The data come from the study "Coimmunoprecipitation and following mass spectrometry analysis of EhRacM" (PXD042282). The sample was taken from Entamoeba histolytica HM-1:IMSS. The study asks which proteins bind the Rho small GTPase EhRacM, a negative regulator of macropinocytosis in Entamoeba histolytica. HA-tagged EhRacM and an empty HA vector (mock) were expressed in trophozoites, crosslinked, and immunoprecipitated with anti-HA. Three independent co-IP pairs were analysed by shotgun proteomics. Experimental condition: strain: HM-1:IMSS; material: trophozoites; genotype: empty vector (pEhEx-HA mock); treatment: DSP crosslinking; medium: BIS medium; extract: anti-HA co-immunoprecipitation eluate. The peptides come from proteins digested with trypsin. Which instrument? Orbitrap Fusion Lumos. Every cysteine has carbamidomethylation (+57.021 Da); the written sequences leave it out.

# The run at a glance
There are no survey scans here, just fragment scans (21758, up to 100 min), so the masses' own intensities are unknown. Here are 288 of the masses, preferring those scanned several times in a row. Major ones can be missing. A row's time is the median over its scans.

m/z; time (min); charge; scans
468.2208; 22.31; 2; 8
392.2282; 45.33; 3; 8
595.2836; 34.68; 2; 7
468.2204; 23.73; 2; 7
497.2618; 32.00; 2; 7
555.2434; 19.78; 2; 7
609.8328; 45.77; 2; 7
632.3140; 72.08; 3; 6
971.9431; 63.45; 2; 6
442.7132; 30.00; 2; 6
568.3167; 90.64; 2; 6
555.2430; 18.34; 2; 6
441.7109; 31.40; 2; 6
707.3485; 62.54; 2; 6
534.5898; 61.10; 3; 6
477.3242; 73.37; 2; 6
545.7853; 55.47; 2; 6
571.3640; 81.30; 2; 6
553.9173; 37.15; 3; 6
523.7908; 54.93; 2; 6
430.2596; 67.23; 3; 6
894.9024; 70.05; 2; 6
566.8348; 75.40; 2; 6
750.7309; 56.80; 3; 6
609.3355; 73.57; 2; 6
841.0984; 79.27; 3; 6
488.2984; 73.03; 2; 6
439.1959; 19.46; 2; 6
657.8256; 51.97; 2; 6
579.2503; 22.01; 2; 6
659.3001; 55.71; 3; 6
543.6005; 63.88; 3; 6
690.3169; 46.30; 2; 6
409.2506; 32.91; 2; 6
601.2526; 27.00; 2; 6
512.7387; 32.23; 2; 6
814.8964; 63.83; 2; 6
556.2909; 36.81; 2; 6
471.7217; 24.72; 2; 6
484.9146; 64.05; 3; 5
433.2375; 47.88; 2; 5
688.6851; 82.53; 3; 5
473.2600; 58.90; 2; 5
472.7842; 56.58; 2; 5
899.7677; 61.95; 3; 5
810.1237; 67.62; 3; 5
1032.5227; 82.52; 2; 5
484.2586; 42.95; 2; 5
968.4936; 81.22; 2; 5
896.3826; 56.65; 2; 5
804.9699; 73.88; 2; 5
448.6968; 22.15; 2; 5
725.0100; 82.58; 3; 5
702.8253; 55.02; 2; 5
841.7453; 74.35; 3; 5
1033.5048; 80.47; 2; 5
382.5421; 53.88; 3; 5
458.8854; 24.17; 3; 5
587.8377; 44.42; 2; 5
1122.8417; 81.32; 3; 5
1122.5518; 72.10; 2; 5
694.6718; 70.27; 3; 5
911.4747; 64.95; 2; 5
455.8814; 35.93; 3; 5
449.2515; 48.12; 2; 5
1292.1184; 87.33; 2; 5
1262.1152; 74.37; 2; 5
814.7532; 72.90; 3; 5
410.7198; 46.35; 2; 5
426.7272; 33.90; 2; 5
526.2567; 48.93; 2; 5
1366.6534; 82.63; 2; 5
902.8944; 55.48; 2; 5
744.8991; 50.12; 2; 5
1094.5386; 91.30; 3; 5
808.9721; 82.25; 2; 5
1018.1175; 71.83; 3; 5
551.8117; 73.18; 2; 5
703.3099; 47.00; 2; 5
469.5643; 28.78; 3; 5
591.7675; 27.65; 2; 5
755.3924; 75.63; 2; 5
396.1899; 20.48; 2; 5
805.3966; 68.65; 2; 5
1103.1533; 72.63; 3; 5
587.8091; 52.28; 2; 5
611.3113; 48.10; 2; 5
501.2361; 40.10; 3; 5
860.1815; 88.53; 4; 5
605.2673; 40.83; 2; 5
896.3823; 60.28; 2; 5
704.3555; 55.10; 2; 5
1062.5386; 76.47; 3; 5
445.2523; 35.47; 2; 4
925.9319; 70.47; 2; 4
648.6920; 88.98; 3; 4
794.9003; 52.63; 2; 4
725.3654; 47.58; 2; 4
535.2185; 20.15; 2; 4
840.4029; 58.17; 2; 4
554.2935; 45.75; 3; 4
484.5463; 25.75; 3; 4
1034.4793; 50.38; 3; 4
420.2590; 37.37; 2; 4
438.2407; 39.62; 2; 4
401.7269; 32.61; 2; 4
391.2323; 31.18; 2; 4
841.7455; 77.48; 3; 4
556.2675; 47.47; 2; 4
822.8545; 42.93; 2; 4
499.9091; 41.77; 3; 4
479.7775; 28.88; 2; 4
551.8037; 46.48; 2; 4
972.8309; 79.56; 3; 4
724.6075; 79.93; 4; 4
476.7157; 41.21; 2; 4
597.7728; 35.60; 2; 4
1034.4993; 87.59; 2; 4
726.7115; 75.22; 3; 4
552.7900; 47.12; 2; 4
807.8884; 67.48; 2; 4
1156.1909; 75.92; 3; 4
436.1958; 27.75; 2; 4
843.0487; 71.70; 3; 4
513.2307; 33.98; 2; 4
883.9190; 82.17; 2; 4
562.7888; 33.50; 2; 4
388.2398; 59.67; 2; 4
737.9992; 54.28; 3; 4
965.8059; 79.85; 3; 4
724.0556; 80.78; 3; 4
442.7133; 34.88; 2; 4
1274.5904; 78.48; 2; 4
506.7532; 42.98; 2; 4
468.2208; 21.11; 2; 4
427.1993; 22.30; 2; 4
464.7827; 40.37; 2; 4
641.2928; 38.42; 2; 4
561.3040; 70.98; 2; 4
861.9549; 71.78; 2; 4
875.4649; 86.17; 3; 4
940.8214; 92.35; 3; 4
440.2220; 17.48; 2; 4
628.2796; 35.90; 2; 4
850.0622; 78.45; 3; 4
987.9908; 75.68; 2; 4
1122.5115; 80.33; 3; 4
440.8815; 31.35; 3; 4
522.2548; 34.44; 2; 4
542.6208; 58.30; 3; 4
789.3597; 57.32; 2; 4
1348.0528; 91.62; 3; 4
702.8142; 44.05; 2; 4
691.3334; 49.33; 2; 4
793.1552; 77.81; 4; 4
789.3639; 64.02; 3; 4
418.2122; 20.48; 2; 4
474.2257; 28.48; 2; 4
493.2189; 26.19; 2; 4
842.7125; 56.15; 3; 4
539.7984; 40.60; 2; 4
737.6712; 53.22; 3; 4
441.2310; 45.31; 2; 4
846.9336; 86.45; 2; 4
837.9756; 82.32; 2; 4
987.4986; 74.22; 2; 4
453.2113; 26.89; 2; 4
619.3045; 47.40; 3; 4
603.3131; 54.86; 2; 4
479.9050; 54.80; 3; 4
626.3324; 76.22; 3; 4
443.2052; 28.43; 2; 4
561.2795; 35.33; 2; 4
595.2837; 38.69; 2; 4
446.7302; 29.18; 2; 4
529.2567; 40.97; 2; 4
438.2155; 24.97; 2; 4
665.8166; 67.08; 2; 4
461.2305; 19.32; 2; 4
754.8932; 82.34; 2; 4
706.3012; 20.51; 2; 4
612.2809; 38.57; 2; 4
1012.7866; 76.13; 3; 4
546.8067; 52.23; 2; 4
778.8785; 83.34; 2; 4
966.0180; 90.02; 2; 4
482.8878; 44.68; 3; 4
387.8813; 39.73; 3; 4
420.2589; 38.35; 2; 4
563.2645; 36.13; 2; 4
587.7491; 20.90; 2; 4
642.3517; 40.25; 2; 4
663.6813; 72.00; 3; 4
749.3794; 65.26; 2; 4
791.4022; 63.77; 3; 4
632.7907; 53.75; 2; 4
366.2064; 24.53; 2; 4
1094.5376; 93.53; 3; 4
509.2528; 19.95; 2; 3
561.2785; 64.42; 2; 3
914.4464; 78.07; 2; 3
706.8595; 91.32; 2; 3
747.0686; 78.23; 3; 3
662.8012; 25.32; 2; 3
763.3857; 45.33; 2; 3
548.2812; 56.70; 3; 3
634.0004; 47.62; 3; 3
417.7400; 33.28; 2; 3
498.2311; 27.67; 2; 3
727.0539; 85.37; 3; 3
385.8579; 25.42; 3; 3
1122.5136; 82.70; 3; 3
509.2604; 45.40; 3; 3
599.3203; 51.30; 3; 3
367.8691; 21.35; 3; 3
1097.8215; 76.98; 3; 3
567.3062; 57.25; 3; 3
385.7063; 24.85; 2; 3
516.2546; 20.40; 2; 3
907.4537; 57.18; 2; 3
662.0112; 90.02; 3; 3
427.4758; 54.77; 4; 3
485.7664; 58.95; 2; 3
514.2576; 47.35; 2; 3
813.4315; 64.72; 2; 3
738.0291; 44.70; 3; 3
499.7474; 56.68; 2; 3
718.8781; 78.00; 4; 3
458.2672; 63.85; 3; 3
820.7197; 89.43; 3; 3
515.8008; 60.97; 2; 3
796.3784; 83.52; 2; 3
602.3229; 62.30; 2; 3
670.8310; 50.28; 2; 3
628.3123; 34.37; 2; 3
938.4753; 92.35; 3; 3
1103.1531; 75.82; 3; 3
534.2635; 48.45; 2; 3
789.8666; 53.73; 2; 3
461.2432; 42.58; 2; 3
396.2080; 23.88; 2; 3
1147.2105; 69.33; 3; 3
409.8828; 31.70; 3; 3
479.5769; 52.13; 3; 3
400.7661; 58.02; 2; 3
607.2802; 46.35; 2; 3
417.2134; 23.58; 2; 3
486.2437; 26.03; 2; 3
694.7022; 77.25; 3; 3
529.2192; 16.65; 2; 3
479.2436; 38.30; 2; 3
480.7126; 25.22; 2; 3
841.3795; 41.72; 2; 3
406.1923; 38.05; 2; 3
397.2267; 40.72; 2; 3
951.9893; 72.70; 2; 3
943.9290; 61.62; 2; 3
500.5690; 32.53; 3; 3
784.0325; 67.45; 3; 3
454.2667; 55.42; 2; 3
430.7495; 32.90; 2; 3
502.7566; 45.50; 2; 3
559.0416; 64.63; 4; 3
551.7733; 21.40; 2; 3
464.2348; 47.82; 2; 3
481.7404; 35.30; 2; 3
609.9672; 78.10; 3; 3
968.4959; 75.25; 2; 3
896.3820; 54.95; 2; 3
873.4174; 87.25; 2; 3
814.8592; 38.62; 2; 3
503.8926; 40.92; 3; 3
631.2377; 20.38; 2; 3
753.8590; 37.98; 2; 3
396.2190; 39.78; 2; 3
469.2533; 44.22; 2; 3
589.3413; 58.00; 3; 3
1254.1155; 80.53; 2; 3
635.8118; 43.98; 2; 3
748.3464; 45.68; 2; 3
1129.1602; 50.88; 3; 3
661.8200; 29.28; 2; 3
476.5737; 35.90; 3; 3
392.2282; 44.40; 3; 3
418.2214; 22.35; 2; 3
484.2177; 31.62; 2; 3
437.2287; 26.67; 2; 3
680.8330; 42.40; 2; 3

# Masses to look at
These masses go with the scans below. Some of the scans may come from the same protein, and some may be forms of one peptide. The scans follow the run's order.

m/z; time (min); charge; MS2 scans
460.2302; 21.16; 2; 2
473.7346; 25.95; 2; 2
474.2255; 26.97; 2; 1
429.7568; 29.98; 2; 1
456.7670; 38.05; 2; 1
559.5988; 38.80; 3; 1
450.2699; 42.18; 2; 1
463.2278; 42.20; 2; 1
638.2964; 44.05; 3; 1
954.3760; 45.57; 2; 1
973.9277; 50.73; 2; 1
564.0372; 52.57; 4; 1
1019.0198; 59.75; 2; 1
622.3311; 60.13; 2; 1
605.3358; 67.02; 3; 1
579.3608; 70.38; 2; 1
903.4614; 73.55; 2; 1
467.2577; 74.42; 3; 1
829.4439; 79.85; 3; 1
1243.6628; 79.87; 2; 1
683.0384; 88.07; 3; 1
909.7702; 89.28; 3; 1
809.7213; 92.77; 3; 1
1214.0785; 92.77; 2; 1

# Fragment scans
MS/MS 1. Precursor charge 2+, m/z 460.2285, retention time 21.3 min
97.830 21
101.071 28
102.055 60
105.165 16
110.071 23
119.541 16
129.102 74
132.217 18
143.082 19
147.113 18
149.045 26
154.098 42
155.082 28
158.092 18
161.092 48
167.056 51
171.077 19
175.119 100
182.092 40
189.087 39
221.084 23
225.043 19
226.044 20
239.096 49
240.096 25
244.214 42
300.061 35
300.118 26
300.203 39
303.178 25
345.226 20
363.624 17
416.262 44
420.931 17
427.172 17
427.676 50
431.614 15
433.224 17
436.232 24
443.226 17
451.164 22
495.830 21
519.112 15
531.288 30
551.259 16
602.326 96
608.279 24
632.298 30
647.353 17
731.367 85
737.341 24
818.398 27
Peaks accounted for: y1 (175.119); y3 (345.226); y4 (416.262); y5 (531.288); y6 (602.326); y7 (731.367); y8 (818.398); b2 (189.087); y1-NH3 (158.092); b2-H2O (171.077); b3-H2O (300.118); a2 (161.092); immonium E (102.055)
Putative IDs:
1. TSEADAVAR, probability 99%
Protein: DUF2428 domain-containing protein (EHI_014140, C4LXQ2)

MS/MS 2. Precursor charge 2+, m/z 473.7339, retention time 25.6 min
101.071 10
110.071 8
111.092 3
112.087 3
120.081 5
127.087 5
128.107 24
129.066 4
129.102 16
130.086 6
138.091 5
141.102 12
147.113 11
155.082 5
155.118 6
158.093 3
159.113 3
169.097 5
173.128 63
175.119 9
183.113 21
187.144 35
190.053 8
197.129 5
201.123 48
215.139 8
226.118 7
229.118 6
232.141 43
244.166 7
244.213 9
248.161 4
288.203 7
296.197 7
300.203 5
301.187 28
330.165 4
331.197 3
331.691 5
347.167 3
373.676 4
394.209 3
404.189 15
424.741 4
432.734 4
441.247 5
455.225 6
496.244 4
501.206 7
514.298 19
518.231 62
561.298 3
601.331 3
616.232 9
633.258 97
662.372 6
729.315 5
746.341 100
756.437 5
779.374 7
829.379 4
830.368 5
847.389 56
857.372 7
Peaks accounted for: y1 (175.119); y2 (232.141); y3 (347.167); y4 (404.189); y5 (518.231); y6 (633.258); y7 (746.341); y7++ (373.676); y8 (847.389); b2 (201.123); y1-NH3 (158.093); y5-NH3 (501.206); y6-NH3 (616.232); y7-NH3 (729.315); y8-H2O (829.379); y8-NH3 (830.368); b2-H2O (183.113); b3-H2O (296.197); a2 (173.128); internal TL-CO (187.144); internal TL-H2O (197.129); internal TL (215.139); internal LD (229.118); internal TLD (330.165); immonium R-NH3 (112.087)
Putative IDs:
1. VTLDNGDGR, probability 99%
Protein: Rab family GTPase (EHI_067850, A0A8U0WPX5)

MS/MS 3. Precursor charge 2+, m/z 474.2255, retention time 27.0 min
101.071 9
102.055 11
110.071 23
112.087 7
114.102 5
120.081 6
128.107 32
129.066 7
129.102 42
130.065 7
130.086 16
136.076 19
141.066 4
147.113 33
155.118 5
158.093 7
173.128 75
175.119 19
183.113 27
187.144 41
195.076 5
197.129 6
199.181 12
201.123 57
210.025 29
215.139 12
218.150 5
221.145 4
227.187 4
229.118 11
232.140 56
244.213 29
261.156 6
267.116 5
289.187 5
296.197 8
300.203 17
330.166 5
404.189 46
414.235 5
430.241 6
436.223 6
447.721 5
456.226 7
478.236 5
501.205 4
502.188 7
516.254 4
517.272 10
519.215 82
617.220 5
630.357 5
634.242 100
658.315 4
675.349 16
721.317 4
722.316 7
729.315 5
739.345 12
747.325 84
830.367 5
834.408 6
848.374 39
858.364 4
Compared with scan 2, this peptide measures about 0.98 Da heavier. Recurring here: that scan's b2, y1, y2 and y4. Moved by the same mass: that scan's y5 to 519.215, y6 to 634.242, y7 to 747.325, y8 to 848.374.
Peaks accounted for: y1 (175.119); y2 (232.140); y4 (404.189); y5 (519.215); y6 (634.242); y7 (747.325); y8 (848.374); b2 (201.123); y1-NH3 (158.093); y5-H2O (501.205); y5-NH3 (502.188); y6-NH3 (617.220); y7-H2O (729.315); y8-H2O (830.367); b2-H2O (183.113); b3-H2O (296.197); a2 (173.128); internal TL-CO (187.144); internal TL-H2O (197.129); internal TL (215.139); internal LD (229.118); internal TLD (330.166); immonium R-NH3 (112.087)
Putative IDs:
1. VTLDN(+0.98)GDGR, probability 99%
Protein: Rab family GTPase (EHI_067850, A0A8U0WPX5)

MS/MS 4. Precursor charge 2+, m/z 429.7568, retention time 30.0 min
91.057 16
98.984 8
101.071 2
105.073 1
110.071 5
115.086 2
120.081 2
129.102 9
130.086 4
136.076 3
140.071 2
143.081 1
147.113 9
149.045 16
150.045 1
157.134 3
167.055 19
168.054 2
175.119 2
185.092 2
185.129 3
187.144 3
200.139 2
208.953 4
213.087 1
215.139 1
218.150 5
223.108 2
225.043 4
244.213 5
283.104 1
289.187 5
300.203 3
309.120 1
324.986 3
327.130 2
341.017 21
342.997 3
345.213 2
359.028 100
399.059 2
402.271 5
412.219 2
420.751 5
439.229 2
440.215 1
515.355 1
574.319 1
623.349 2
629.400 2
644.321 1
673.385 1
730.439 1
Peaks accounted for: y1 (147.113); y2 (218.150); y3 (289.187); y4 (402.271); y5 (515.355); y6 (629.400); y7 (730.439); y1-H2O (129.102); y1-NH3 (130.086); y2-H2O (200.139); b2-NH3 (213.087); b3-NH3 (327.130); b4-H2O (439.229); b4-NH3 (440.215); b6-H2O (623.349); a1 (101.071); p-H2O++ (420.751)
Putative IDs:
1. QTNIIAAK, probability 99%
Protein: T-complex protein 1 subunit delta (EHI_114120, C4M419)

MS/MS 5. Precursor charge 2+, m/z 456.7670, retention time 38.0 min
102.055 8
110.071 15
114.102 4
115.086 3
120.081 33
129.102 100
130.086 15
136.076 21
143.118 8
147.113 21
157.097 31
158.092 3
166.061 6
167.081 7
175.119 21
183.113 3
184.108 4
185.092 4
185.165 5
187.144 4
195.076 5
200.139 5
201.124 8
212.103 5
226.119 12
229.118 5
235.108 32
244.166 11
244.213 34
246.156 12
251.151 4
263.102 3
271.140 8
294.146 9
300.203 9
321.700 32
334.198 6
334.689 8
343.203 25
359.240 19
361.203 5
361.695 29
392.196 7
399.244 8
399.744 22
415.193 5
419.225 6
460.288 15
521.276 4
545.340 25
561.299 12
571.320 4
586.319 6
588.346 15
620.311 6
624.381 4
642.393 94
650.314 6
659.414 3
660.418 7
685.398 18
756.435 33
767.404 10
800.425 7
Peaks accounted for: y1 (175.119); y2 (246.156); y3 (359.240); y5 (545.340); y6 (642.393); y6++ (321.700); y7 (756.435); b2 (157.097); b3 (271.140); y1-NH3 (158.092); y6-H2O (624.381); a2 (129.102); internal PS-H2O (167.081); internal NP-CO (184.108); internal PS (185.092); internal NP (212.103)
Putative IDs:
1. GVNPSVIAR, probability 99%
Protein: T-complex protein 1 subunit delta (EHI_114120, C4M419)

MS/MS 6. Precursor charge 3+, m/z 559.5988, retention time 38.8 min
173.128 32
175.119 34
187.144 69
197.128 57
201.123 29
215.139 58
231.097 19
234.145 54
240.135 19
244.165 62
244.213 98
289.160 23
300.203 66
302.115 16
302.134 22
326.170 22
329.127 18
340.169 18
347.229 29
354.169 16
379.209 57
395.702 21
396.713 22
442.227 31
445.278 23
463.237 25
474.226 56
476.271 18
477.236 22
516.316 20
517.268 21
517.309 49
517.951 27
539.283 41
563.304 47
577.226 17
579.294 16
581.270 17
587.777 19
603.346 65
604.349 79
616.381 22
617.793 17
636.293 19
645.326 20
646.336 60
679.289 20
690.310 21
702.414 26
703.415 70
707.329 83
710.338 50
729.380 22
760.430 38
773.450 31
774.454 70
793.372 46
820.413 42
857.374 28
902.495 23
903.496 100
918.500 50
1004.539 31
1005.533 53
Peaks accounted for: y2 (234.145); y3 (347.229); y4 (476.271); y5 (563.304); y6 (710.338); y7 (857.374); b3 (379.209); b5 (636.293); b6 (707.329); b6++ (354.169); b7 (820.413); y6-CH4SO (646.336); y7-CH4SO (793.372)
Putative IDs:
1. LQHPCALM(+15.99)M(+15.99)SELSK, probability 99%
Protein: T-complex protein 1 subunit delta (EHI_114120, C4M419)
Probably mixed in: LTEAVSAGQIK, 2+, precursor 558.82. Ions: b2 (215.139); y4 (445.278); y5 (516.316); y6 (603.346); y7 (702.414); b8 (729.380); y8 (773.450); y9 (902.495)

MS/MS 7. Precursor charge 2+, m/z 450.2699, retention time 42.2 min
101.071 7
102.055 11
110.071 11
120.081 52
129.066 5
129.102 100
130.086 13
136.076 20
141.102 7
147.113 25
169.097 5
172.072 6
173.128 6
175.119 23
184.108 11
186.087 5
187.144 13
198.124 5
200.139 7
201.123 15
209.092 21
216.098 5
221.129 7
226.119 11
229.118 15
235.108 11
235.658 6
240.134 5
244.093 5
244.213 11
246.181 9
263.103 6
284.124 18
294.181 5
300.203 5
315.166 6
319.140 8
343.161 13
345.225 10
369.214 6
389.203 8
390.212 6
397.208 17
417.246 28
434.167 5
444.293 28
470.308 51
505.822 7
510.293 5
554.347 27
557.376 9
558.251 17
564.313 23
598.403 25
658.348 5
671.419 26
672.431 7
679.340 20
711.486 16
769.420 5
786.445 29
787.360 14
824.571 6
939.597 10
Peaks accounted for: y1 (175.119); y3 (345.225); y4 (444.293); y5 (557.376); y6 (671.419); y7 (786.445); b2 (229.118); b3 (343.161); y7-NH3 (769.420); a2 (201.123); a3 (315.166)
Putative IDs:
1. IDNIVVAR, probability 99%
Protein: T-complex protein 1 subunit delta (EHI_114120, C4M419)
Probably mixed in: NEKGEIDFGNVK, 3+, precursor 450.56. Ions: y1 (147.113); b2 (244.093); y2 (246.181); y4 (417.246); b5 (558.251); y5 (564.313); y6 (679.340)

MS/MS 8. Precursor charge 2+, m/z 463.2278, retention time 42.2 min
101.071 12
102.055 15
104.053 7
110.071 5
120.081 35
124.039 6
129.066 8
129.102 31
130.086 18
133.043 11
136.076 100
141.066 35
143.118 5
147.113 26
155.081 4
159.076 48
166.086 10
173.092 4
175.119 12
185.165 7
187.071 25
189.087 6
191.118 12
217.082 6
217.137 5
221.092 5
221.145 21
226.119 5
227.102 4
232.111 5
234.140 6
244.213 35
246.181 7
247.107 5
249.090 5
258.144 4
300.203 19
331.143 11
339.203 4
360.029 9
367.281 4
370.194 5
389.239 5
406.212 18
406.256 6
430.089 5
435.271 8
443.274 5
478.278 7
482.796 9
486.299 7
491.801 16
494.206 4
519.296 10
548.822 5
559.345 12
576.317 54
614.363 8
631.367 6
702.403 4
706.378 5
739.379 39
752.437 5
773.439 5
Peaks accounted for: y1 (147.113); y2 (246.181); y3 (406.212); y4 (519.296); y5 (576.317); y6 (739.379); y6++ (370.194); b2 (187.071); y1-H2O (129.102); y1-NH3 (130.086); a2 (159.076); internal YG (221.092); internal GLC (331.143); internal YGLC (494.206); immonium E (102.055); immonium C(cam) (133.043); immonium Y (136.076)
Putative IDs:
1. GEYGLCVK, probability 99%
Protein: T-complex protein 1 subunit delta (EHI_114120, C4M419)

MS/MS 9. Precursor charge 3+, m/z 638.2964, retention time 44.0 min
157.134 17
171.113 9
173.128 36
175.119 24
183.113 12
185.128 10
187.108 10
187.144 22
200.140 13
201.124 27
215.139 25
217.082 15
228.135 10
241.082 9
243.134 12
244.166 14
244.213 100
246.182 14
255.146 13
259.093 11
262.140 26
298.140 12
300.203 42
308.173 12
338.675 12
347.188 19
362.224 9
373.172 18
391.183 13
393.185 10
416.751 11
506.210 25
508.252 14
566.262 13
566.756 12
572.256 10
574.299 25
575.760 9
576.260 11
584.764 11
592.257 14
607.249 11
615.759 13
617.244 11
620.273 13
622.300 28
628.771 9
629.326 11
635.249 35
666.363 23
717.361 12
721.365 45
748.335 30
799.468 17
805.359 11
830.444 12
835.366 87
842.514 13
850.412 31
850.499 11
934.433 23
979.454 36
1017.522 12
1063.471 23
Peaks accounted for: y2 (262.140); y3 (391.183); y4 (506.210); y5 (635.249); y6 (748.335); y7 (835.366); y8 (934.433); y9 (1063.471); b2 (171.113); b3 (308.173); b5 (508.252); b6 (622.300); b7 (721.365); b8 (850.412); b9 (979.454); y3-H2O (373.172); y5-H2O (617.244)
Putative IDs:
1. LGHAENVEEVSIEDEDK, probability 99%
Protein: T-complex protein 1 subunit delta (EHI_114120, C4M419)

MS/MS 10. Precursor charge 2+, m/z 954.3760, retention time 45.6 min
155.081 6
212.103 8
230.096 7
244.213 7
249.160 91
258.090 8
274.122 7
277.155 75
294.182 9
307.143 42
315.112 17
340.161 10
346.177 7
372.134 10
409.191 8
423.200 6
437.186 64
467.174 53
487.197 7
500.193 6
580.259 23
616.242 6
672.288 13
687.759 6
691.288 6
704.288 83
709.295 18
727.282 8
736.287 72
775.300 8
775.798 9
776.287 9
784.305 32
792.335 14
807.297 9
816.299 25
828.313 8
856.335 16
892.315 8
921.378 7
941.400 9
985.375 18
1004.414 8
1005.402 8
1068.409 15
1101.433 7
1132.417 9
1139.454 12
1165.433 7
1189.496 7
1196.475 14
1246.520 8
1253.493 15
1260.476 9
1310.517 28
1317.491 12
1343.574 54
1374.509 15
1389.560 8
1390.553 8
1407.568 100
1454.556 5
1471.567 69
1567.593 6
Peaks accounted for: y2 (307.143); y3 (467.174); y4 (580.259); y5 (709.295); y6 (856.335); y7 (985.375); y8 (1132.417); y10 (1260.476); y11 (1317.491); y12 (1374.509); y12++ (687.759); y13 (1471.567); y13++ (736.287); y14++ (816.299); b2 (277.155); b3 (437.186); y5-H2O (691.288); y6-CH4SO (792.335); y7-CH4SO (921.378); y8-CH4SO (1068.409); y9-CH4SO (1139.454); y10-CH4SO (1196.475); y11-CH4SO (1253.493); y12-CH4SO (1310.517); y13-CH4SO (1407.568); y13-NH3 (1454.556); y13-CH4SO++ (704.288); y13-H2O++ (727.282); y14-CH4SO (1567.593); y14-CH4SO++ (784.305); y14-H2O++ (807.297); a2 (249.160); a3 (409.191); internal PG (155.081); internal PGG (212.103); internal CP-CO (230.096); internal CP (258.090); internal LC (274.122); internal CPG (315.112); internal PGGGA (340.161); internal CPGG (372.134); internal PGGGAM(+15.99) (487.197)
Putative IDs:
1. YLCPGGGAM(+15.99)EM(+15.99)ELCCK, probability 99%
Protein: T-complex protein 1 subunit delta (EHI_114120, C4M419)

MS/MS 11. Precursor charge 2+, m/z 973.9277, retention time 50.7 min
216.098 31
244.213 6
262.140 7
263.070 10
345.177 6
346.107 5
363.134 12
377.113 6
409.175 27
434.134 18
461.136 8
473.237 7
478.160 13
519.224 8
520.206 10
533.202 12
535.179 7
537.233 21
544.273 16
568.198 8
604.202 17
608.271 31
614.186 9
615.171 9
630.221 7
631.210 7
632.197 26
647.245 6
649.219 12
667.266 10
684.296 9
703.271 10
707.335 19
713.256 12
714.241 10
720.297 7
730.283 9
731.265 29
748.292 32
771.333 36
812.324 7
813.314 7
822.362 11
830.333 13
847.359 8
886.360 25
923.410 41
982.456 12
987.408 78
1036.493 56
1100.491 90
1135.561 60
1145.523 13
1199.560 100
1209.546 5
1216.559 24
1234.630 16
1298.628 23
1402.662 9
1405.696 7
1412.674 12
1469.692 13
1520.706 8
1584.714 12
Peaks accounted for: y2 (262.140); y3 (409.175); y4 (537.233); y5 (608.271); y6 (771.333); y7 (886.360); y8 (987.408); y9 (1100.491); y10 (1199.560); y11 (1298.628); y12 (1412.674); y13 (1469.692); y14 (1584.714); y16++ (923.410); b2 (216.098); b3 (363.134); b4 (478.160); b5 (535.179); b6 (649.219); b7 (748.292); b8 (847.359); y3-CH4SO (345.177); y4-CH4SO (473.237); y4-H2O (519.224); y4-NH3 (520.206); y5-CH4SO (544.273); y6-CH4SO (707.335); y7-CH4SO (822.362); y9-CH4SO (1036.493); y10-CH4SO (1135.561); y11-CH4SO (1234.630); y13-CH4SO (1405.696); b3-NH3 (346.107); b4-NH3 (461.136); b6-H2O (631.210); b6-NH3 (632.197); b7-CH4SO (684.296); b7-H2O (730.283); b7-NH3 (731.265); b8-NH3 (830.333); a7 (720.297); internal M(+15.99)D (263.070); internal NM(+15.99)D (377.113); internal NM(+15.99)DG (434.134)
Putative IDs:
1. TNM(+15.99)DGNVVITDYAQM(+15.99)DK, probability 99%
Protein: T-complex protein 1 subunit delta (EHI_114120, C4M419)

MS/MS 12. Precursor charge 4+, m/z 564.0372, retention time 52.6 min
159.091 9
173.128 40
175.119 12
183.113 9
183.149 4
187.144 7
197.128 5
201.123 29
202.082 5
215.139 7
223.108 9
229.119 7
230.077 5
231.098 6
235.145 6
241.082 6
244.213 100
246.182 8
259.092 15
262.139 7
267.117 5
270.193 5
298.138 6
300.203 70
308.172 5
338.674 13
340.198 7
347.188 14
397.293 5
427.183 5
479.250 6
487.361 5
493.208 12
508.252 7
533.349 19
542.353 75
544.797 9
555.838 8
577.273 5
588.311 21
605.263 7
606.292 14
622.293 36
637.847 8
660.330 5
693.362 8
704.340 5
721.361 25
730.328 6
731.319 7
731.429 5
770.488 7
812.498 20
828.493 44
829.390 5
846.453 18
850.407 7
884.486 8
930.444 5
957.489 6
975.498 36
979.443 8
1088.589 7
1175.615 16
Against scan 9, the neutral mass is about 340.25 Da heavier. Shared peaks include that scan's b3, b5, b6, b7, b8 and b9. Moved by the same mass: scan 9's y3 to 731.429 (y6 here), y4 to 846.453 (y7 here), y5 to 975.498 (y8 here), y6 to 1088.589 (y9 here), y7 to 1175.615 (y10 here).
Peaks accounted for: y2 (246.182); y4 (487.361); y6 (731.429); y7 (846.453); y8 (975.498); y9 (1088.589); y9++ (544.797); y10 (1175.615); y10++ (588.311); y11++ (637.847); b3 (308.172); b5 (508.252); b6 (622.293); b7 (721.361); b8 (850.407); b9 (979.443); b13++ (704.340); y8-H2O (957.489); y8-H2O++ (479.250); y12-H2O++ (693.362); b6-NH3 (605.263)
Putative IDs:
1. LGHAENVEEVSIEDEDKIVK, probability 99%
Protein: T-complex protein 1 subunit delta (EHI_114120, C4M419)

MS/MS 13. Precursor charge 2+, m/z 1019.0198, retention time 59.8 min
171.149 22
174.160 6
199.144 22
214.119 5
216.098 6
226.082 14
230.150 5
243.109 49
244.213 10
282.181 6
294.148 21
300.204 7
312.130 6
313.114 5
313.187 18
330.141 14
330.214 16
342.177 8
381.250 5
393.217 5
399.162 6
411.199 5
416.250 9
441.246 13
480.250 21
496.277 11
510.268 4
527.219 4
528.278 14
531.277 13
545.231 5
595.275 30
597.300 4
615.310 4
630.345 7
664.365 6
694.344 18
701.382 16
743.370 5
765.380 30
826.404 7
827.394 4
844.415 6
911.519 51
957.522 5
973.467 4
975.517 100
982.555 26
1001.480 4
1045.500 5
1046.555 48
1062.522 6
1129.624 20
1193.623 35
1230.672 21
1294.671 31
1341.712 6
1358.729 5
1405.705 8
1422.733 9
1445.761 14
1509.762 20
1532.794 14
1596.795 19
Peaks accounted for: y2 (294.148); y3 (393.217); y4 (480.250); y5 (595.275); y6 (694.344); y7 (765.380); y9 (975.517); y10 (1046.555); y11 (1193.623); y12 (1294.671); y13 (1422.733); y14 (1509.762); y15 (1596.795); b2 (199.144); b3 (313.187); b4 (441.246); b5 (528.278); b6 (615.310); b7 (743.370); b8 (844.415); b10 (1062.522); y2-CH4SO (230.150); y4-CH4SO (416.250); y5-CH4SO (531.277); y6-CH4SO (630.345); y7-CH4SO (701.382); y9-CH4SO (911.519); y10-CH4SO (982.555); y11-CH4SO (1129.624); y12-CH4SO (1230.672); y13-CH4SO (1358.729); y13-NH3 (1405.705); y14-CH4SO (1445.761); y15-CH4SO (1532.794); b5-H2O (510.268); b6-H2O (597.300); b8-H2O (826.404); b8-NH3 (827.394); b9-H2O (973.467); b10-NH3 (1045.500); a2 (171.149); internal VN (214.119); internal QS (216.098); internal NQ (243.109); internal API (282.181); internal NQS-H2O (312.130); internal NQS (330.141); internal VNQ (342.177); internal PIAV (381.250); internal PIAVD (496.277)
Putative IDs:
1. VVNQSSQTFAPIAVDSVM(+15.99)K, probability 99%
Protein: T-complex protein 1 subunit delta (EHI_114120, C4M419)

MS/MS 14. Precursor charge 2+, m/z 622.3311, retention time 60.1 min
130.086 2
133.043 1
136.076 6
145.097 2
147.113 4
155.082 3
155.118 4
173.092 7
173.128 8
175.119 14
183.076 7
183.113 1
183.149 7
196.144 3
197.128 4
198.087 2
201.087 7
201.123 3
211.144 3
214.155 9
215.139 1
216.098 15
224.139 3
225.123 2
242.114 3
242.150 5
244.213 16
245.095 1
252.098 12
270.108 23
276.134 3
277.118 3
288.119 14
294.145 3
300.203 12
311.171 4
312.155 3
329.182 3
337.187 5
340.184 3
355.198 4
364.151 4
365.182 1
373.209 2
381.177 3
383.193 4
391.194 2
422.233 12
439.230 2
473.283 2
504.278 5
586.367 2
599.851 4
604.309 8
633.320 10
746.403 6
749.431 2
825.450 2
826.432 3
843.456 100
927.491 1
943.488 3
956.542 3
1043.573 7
Peaks accounted for: y1 (175.119); y3 (391.194); y4 (504.278); y5 (633.320); y6 (746.403); y7 (843.456); y7++ (422.233); y8 (956.542); y9 (1043.573); b2 (201.087); b3 (288.119); y7-H2O (825.450); y7-NH3 (826.432); b2-H2O (183.076); b3-H2O (270.108); b4-H2O (383.193); a2 (173.092); internal SI-CO (173.128); internal SI-H2O (183.113); internal IP-CO (183.149); internal LT-H2O (197.128); internal SI (201.123); internal IP (211.144); internal LT (215.139); internal PIE (340.184)
Putative IDs:
1. EASIPIELTDR, probability 99%
Protein: T-complex protein 1 subunit delta (EHI_114120, C4M419)

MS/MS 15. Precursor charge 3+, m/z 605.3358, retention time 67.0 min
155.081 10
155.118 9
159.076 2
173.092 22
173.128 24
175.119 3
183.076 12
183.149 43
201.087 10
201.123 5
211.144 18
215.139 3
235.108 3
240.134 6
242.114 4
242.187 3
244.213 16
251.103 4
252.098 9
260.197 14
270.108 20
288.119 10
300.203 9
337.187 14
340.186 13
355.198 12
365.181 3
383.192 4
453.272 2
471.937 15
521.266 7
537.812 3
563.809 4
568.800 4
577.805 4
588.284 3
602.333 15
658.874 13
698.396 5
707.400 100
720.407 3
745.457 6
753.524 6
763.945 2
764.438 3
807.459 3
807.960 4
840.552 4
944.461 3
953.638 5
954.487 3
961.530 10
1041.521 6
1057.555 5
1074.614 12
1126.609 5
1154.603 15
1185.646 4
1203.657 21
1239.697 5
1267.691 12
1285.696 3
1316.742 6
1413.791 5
Compared with scan 14, the neutral mass is about 570.34 Da heavier. Shared peaks include that scan's b2 and b3. Moved by the same mass: scan 14's y1 to 745.457 (y6 here), y3 to 961.530 (y8 here), y4 to 1074.614 (y9 here), y5 to 1203.657 (y10 here), y6 to 1316.742 (y11 here).
Peaks accounted for: y2 (260.197); y6 (745.457); y8 (961.530); y9 (1074.614); y9++ (537.812); y10 (1203.657); y10++ (602.333); y11 (1316.742); y11++ (658.874); y12 (1413.791); y12++ (707.400); y13++ (763.945); y14++ (807.459); b2 (201.087); b3 (288.119); y2-H2O (242.187); y10-H2O (1185.646); y12-H2O++ (698.396); b2-H2O (183.076); b3-H2O (270.108); b4-H2O (383.192); a2 (173.092); internal AS (159.076); internal SI-CO (173.128); internal IP-CO (183.149); internal SI (201.123); internal IP (211.144); internal LT (215.139); internal PIE (340.186); internal IPIE (453.272); y14++ 13C (807.960)
Putative IDs:
1. EASIPIELTDRESLLK, probability 99%
Protein: T-complex protein 1 subunit delta (EHI_114120, C4M419)

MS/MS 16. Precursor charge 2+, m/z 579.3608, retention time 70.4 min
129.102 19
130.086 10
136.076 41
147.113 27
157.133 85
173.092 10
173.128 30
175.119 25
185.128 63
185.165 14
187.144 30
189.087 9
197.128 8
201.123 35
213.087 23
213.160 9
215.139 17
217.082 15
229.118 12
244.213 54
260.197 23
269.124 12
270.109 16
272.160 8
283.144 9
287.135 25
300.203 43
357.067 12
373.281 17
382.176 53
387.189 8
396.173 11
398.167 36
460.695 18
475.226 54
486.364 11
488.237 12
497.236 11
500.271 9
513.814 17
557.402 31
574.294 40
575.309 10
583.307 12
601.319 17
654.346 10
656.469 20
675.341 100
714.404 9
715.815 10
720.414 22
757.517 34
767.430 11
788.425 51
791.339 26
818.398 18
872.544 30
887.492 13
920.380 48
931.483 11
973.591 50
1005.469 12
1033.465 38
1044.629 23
Peaks accounted for: y1 (147.113); y2 (260.197); y3 (373.281); y4 (486.364); y5 (557.402); y6 (656.469); y7 (757.517); y8 (872.544); y9 (973.591); y10 (1044.629); b2 (185.128); b6 (601.319); y1-H2O (129.102); y1-NH3 (130.086); y10-H2O++ (513.814); b6-H2O (583.307); b7-H2O (654.346); b8-H2O (767.430); a2 (157.133); internal TVA (272.160); internal DTVA (387.189)
Putative IDs:
1. LATDTVALILK, probability 99%
Protein: T-complex protein 1 subunit delta (EHI_114120, C4M419)

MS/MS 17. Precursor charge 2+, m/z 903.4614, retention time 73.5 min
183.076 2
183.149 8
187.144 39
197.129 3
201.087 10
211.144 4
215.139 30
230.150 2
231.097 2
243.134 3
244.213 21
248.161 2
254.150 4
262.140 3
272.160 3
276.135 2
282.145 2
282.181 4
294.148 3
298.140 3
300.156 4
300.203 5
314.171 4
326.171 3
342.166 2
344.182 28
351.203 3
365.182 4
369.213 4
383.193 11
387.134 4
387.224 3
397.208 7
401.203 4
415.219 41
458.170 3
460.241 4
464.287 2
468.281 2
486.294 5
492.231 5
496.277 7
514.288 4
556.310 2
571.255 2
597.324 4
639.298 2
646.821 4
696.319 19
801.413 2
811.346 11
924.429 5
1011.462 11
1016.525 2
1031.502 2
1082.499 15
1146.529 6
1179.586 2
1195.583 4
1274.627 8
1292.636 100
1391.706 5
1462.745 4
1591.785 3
Peaks accounted for: y2 (262.140); y4 (492.231); y5 (639.298); y6 (696.319); y7 (811.346); y8 (924.429); y9 (1011.462); y10 (1082.499); y11 (1195.583); y12 (1292.636); y12++ (646.821); y13 (1391.706); y14 (1462.745); y15 (1591.785); b2 (215.139); b3 (344.182); b4 (415.219); b5 (514.288); y12-H2O (1274.627); b2-H2O (197.129); b3-H2O (326.171); b4-H2O (397.208); b5-H2O (496.277); a2 (187.144); a4 (387.224); a5 (486.294); internal EA-H2O (183.076); internal PI-CO (183.149); internal EA (201.087); internal PI (211.144); internal TE (231.097); internal IE (243.134); internal IAS-H2O (254.150); internal IAS (272.160); internal EAV-H2O (282.145); internal PIA (282.181); internal EAV (300.156); internal IEA (314.171); internal PIAS (369.213); internal PIASID (597.324)
Putative IDs:
1. TIEAVPIASIDGFTEDK, probability 99%
Protein: T-complex protein 1 subunit delta (EHI_114120, C4M419)

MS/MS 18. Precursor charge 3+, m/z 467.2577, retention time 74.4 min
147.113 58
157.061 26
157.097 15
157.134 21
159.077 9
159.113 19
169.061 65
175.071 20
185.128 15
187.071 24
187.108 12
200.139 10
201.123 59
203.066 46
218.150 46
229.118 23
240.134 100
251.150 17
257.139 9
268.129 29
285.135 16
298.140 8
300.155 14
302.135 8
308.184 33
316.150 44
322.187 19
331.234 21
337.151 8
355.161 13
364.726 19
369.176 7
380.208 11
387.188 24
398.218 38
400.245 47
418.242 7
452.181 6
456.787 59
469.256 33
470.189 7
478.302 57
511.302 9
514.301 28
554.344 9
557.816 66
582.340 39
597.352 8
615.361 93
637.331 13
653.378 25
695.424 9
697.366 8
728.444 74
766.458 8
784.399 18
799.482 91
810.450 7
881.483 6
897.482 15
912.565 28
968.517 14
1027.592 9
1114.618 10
Peaks accounted for: y1 (147.113); y2 (218.150); y3 (331.234); y4 (478.302); y5 (615.361); y5++ (308.184); y6 (728.444); y6++ (364.726); y7 (799.482); y7++ (400.245); y8 (912.565); y8++ (456.787); y9 (1027.592); y9++ (514.301); y10 (1114.618); y10++ (557.816); b2 (187.071); y2-H2O (200.139); y2-NH3 (201.123); b2-H2O (169.061); b3-H2O (268.129); b4-H2O (355.161); b5-H2O (470.189); a2 (159.077); internal GV (157.097); internal LA-CO (157.134); internal VS-CO (159.113); internal SD-CO (175.071); internal LA (185.128); internal VS (187.108); internal SD (203.066); internal DL (229.118); internal LH (251.150); internal HF-CO (257.139); internal HF (285.135); internal SDL-H2O (298.140); internal DLA (300.155); internal VSD (302.135); internal SDL (316.150); internal ALH (322.187); internal SDLA (387.188); internal LHF (398.218); internal ALHF (469.256); internal LHFL (511.302)
Putative IDs:
1. EGVSDLALHFLAK, probability 99%
Protein: T-complex protein 1 subunit delta (EHI_114120, C4M419)

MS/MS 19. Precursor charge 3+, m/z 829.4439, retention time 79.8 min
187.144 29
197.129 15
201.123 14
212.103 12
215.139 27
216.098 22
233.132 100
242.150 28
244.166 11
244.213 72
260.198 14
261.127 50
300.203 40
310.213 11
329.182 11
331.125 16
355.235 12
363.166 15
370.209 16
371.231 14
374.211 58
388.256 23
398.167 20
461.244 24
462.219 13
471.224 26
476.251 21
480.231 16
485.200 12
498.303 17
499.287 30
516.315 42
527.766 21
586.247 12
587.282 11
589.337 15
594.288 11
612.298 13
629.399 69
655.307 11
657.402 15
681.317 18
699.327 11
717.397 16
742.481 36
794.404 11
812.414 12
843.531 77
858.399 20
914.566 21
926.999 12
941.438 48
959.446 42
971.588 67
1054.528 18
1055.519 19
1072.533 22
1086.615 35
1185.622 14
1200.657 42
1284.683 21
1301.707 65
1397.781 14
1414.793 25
Peaks accounted for: y2 (260.198); y3 (388.256); y4 (516.315); y5 (629.399); y6 (742.481); y7 (843.531); y8 (914.566); y9 (971.588); y10 (1086.615); y11 (1200.657); y12 (1301.707); y13 (1414.793); b2 (261.127); b3 (374.211); b4 (461.244); b8 (858.399); b9 (959.446); b10 (1072.533); b11 (1185.622); y3-NH3 (371.231); y4-H2O (498.303); y4-NH3 (499.287); y12-NH3 (1284.683); b2-CH4SO (197.129); b3-CH4SO (310.213); b6-NH3 (655.307); b8-CH4SO (794.404); b9-H2O (941.438); b10-H2O (1054.528); a2 (233.132); internal TI-CO (187.144); internal IS (201.123); internal PN (212.103); internal TI (215.139); internal TN (216.098); internal IQ (242.150); internal ITN (329.182); internal TND (331.125); internal IIQ (355.235); internal IQQ (370.209); internal PNGE (398.167); internal PNGETI (612.298)
Putative IDs:
1. M(+15.99)IISPNGETIITNDGATIIQQLK, probability 99%
Protein: T-complex protein 1 subunit delta (EHI_114120, C4M419)

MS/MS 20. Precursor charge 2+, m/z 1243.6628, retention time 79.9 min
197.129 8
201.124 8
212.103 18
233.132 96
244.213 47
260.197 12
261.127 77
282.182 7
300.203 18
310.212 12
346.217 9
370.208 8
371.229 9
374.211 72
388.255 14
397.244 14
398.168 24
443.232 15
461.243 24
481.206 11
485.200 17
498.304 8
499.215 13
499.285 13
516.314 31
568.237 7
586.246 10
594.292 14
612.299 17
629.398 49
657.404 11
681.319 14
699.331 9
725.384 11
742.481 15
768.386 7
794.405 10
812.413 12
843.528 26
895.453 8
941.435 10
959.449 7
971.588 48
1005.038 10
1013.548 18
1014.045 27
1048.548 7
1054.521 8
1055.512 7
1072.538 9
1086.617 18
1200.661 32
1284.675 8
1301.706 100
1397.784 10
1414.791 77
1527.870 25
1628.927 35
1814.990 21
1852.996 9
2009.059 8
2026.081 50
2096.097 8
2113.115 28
Same neutral mass as scan 19, at another charge and at about the same time. Shared peaks include that scan's y5, y6, y7, y9, y10, y11, y12 and y13.
Peaks accounted for: y2 (260.197); y3 (388.255); y4 (516.314); y5 (629.398); y6 (742.481); y7 (843.528); y9 (971.588); y10 (1086.617); y11 (1200.661); y12 (1301.706); y13 (1414.791); y14 (1527.870); y15 (1628.927); y17 (1814.990); y19 (2026.081); y19++ (1013.548); y20 (2113.115); b2 (261.127); b3 (374.211); b4 (461.243); b9 (959.449); b10 (1072.538); y3-NH3 (371.229); y4-H2O (498.304); y4-NH3 (499.285); y12-NH3 (1284.675); y19-NH3 (2009.059); y19-NH3++ (1005.038); y20-NH3 (2096.097); y20-NH3++ (1048.548); b2-CH4SO (197.129); b3-CH4SO (310.212); b4-CH4SO (397.244); b4-H2O (443.232); b8-CH4SO (794.405); b9-CH4SO (895.453); b9-H2O (941.435); b10-H2O (1054.521); b10-NH3 (1055.512); a2 (233.132); a3 (346.217); internal IS (201.124); internal PN (212.103); internal IQQ (370.208); internal PNGE (398.168); internal PNGET (499.215); internal PNGETI (612.299); y19++ 13C (1014.045)
Putative IDs:
1. M(+15.99)IISPNGETIITNDGATIIQQLK, probability 99%
Protein: T-complex protein 1 subunit delta (EHI_114120, C4M419)

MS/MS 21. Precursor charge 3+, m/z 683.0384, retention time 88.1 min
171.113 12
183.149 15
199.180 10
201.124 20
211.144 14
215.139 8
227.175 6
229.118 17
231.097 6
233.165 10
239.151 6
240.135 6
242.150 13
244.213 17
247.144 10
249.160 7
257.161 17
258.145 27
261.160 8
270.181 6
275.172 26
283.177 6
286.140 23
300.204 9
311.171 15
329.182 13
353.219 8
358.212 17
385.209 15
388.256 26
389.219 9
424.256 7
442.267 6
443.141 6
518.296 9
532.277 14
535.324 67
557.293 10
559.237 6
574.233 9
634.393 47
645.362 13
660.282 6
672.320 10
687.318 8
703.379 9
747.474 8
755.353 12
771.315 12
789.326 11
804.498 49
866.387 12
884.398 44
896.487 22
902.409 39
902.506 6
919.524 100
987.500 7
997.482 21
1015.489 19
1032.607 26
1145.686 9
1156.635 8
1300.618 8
Peaks accounted for: y2 (275.172); y3 (388.256); y4 (535.324); y5 (634.393); y6 (747.474); y7 (804.498); y8 (919.524); y9 (1032.607); y10 (1145.686); b2 (171.113); b4 (329.182); b5 (442.267); b6 (557.293); b7 (672.320); b9 (902.409); b10 (1015.489); b13 (1300.618); y2-H2O (257.161); y2-NH3 (258.145); y4-NH3 (518.296); y8-NH3 (902.506); b4-H2O (311.171); b5-H2O (424.256); b8-H2O (755.353); b9-H2O (884.398); b10-H2O (997.482); a10 (987.500); internal LI-CO (199.180); internal ID-CO (201.124); internal TI (215.139); internal LI (227.175); internal ID (229.118); internal TE (231.097); internal FL-CO (233.165); internal LQ (242.150); internal VF (247.144); internal FL (261.160); internal GLV (270.181); internal IDG (286.140); internal DGLV (385.209); internal FLQ (389.219)
Putative IDs:
1. IGGTIDDTELIDGLVFLQK, probability 99%
Protein: T-complex protein 1 subunit delta (EHI_114120, C4M419)

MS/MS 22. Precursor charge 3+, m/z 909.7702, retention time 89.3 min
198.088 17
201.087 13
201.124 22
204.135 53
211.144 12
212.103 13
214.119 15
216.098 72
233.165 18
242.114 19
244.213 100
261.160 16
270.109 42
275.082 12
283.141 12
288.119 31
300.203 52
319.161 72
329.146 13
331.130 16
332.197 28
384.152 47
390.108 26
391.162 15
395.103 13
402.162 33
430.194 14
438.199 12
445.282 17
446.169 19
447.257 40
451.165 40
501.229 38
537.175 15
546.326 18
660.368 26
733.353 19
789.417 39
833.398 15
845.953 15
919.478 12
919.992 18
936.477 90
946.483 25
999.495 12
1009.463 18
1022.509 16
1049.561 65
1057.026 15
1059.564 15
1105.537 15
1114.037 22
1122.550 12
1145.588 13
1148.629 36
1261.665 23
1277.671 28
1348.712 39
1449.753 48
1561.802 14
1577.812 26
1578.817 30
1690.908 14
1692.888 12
Peaks accounted for: y2 (204.135); y3 (319.161); y4 (447.257); y5 (546.326); y6 (660.368); y7 (789.417); y8 (936.477); y9 (1049.561); y10 (1148.629); y11 (1277.671); y12 (1348.712); y13 (1449.753); y14 (1577.812); y15 (1690.908); y15++ (845.953); y17++ (999.495); y19++ (1114.037); b3 (288.119); b4 (402.162); b5 (501.229); b3-H2O (270.109); b4-H2O (384.152); internal TN-H2O (198.088); internal AE (201.087); internal NV (214.119); internal TN (216.098); internal FL-CO (233.165); internal FL (261.160); internal NC (275.082); internal NVD (329.146); internal DNC (390.108); internal FEN (391.162); internal TNVD (430.194); internal DNCF (537.175); y14 13C (1578.817)
Putative IDs:
1. DATNVDNCFLQTAEVIFENVKN(+0.98)GK, probability 99%
Protein: Rab family GTPase (EHI_067850, A0A8U0WPX5)

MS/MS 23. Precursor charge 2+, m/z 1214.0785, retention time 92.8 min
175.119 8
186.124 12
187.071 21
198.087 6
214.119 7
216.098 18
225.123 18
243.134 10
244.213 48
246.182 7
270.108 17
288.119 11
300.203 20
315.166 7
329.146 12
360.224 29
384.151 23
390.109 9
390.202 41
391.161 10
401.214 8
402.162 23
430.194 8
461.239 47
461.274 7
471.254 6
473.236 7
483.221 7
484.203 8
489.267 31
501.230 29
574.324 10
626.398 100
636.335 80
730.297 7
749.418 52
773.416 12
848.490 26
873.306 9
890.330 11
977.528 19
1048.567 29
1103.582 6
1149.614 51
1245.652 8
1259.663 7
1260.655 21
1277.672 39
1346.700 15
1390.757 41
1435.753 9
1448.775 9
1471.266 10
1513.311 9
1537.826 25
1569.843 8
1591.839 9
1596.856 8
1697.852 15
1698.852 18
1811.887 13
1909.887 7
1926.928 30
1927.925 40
Against scan 22, the neutral mass is about 300.15 Da lighter. Recurring here: scan 22's b3, b4 and b5. Shifted by that mass: that scan's y5 to 246.182 (y2 here), y6 to 360.224 (y3 here), y7 to 489.267 (y4 here), y8 to 636.335 (y5 here), y9 to 749.418 (y6 here).
Peaks accounted for: y2 (246.182); y3 (360.224); y4 (489.267); y5 (636.335); y6 (749.418); y7 (848.490); y8 (977.528); y9 (1048.567); y10 (1149.614); y11 (1277.672); y12 (1390.757); y13 (1537.826); y14 (1697.852); y15 (1811.887); y16 (1926.928); b2 (187.071); b3 (288.119); b4 (402.162); b5 (501.230); b7 (730.297); b8 (890.330); y4-H2O (471.254); y11-H2O (1259.663); y11-NH3 (1260.655); y16-NH3 (1909.887); b3-H2O (270.108); b4-H2O (384.151); b5-H2O (483.221); b5-NH3 (484.203); b8-NH3 (873.306); a5 (473.236); internal NV-CO (186.124); internal TN-H2O (198.087); internal NV (214.119); internal TN (216.098); internal TNV (315.166); internal NVD (329.146); internal DNC (390.109); internal IFE (390.202); internal FEN (391.161); internal TNVD (430.194); y14 13C (1698.852); y16 13C (1927.925)
Putative IDs:
1. DATNVDNCFLQTAEVIFENVK, probability 99%
Protein: Rab family GTPase (EHI_067850, A0A8U0WPX5)

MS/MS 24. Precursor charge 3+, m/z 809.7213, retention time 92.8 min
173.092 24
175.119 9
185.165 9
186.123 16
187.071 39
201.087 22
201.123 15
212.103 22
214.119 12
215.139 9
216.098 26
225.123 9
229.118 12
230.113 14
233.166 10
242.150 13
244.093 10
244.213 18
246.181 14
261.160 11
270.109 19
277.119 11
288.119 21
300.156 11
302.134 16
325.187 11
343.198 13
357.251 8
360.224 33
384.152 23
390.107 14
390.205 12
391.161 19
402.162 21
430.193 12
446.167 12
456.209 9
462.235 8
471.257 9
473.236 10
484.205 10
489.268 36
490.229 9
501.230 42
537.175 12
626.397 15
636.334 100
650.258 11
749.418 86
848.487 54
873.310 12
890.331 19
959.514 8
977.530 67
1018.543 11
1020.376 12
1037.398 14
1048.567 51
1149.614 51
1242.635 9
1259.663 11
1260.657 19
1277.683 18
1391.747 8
The same neutral mass as scan 23, in a different charge state and at about the same time. Shared peaks include scan 23's y4, y5, y6, y7, y8, y9, y10 and y11.
Peaks accounted for: y2 (246.181); y3 (360.224); y4 (489.268); y5 (636.334); y6 (749.418); y7 (848.487); y8 (977.530); y9 (1048.567); y10 (1149.614); y11 (1277.683); b2 (187.071); b3 (288.119); b4 (402.162); b5 (501.230); b8 (890.331); b9 (1037.398); y3-NH3 (343.198); y4-H2O (471.257); y8-H2O (959.514); y11-H2O (1259.663); y11-NH3 (1260.657); b3-H2O (270.109); b4-H2O (384.152); b5-NH3 (484.205); b8-NH3 (873.310); b9-NH3 (1020.376); a5 (473.236); internal AT (173.092); internal NV-CO (186.123); internal AE (201.087); internal EV-CO (201.123); internal QT-H2O (212.103); internal NV (214.119); internal TN (216.098); internal EV (229.118); internal QT (230.113); internal FL-CO (233.166); internal LQ (242.150); internal EN (244.093); internal FL (261.160); internal FE (277.119); internal AEV (300.156); internal TAE (302.134); internal DNC (390.107); internal IFE (390.205); internal FEN (391.161); internal TNVD (430.193); internal FENV (490.229); internal DNCF (537.175)
Putative IDs:
1. DATNVDNCFLQTAEVIFENVK, probability 99%
Protein: Rab family GTPase (EHI_067850, A0A8U0WPX5)

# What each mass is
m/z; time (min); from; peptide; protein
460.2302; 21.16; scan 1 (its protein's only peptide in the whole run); TSEADAVAR; DUF2428 domain-containing protein (C4LXQ2) (rests on one peptide)
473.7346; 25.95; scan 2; VTLDNGDGR; Rab family GTPase (A0A8U0WPX5)
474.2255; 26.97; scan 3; VTLDN(+0.98)GDGR; Rab family GTPase (A0A8U0WPX5)
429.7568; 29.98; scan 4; QTNIIAAK; T-complex protein 1 subunit delta (C4M419)
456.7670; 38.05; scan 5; GVNPSVIAR; T-complex protein 1 subunit delta (C4M419)
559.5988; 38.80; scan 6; LQHPCALM(+15.99)M(+15.99)SELSK; T-complex protein 1 subunit delta (C4M419)
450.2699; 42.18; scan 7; IDNIVVAR; T-complex protein 1 subunit delta (C4M419)
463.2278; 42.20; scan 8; GEYGLCVK; T-complex protein 1 subunit delta (C4M419)
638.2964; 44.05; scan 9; LGHAENVEEVSIEDEDK; T-complex protein 1 subunit delta (C4M419)
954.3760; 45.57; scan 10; YLCPGGGAM(+15.99)EM(+15.99)ELCCK; T-complex protein 1 subunit delta (C4M419)
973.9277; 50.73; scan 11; TNM(+15.99)DGNVVITDYAQM(+15.99)DK; T-complex protein 1 subunit delta (C4M419)
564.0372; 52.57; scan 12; LGHAENVEEVSIEDEDKIVK; T-complex protein 1 subunit delta (C4M419)
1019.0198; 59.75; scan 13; VVNQSSQTFAPIAVDSVM(+15.99)K; T-complex protein 1 subunit delta (C4M419)
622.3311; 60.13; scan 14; EASIPIELTDR; T-complex protein 1 subunit delta (C4M419)
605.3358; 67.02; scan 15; EASIPIELTDRESLLK; T-complex protein 1 subunit delta (C4M419)
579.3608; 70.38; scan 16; LATDTVALILK; T-complex protein 1 subunit delta (C4M419)
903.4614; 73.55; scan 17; TIEAVPIASIDGFTEDK; T-complex protein 1 subunit delta (C4M419)
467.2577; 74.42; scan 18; EGVSDLALHFLAK; T-complex protein 1 subunit delta (C4M419)
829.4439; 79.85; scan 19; M(+15.99)IISPNGETIITNDGATIIQQLK; T-complex protein 1 subunit delta (C4M419)
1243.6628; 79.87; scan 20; M(+15.99)IISPNGETIITNDGATIIQQLK; T-complex protein 1 subunit delta (C4M419)
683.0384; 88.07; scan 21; IGGTIDDTELIDGLVFLQK; T-complex protein 1 subunit delta (C4M419)
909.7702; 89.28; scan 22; DATNVDNCFLQTAEVIFENVKN(+0.98)GK; Rab family GTPase (A0A8U0WPX5)
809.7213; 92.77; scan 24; DATNVDNCFLQTAEVIFENVK; Rab family GTPase (A0A8U0WPX5)
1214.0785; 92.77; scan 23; DATNVDNCFLQTAEVIFENVK; Rab family GTPase (A0A8U0WPX5)

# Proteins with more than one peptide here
- Scans 2, 3, 22, 23 and 24: 3 peptides of Rab family GTPase (EHI_067850, A0A8U0WPX5). These scans cover residues 199-231 of its 231 residues.
- Scans 4, 5, 6, 7, 8, 9, 10, 11, 12, 13, 14, 15, 16, 17, 18, 19, 20 and 21: 17 peptides of T-complex protein 1 subunit delta (EHI_114120, C4M419). These scans cover residues 27-34, 52-88, 119-127, 142-157, 167-185, 206-224, 252-268, 301-313, 333-369, 414-429, 439-446 and 520-538 of its 538 residues.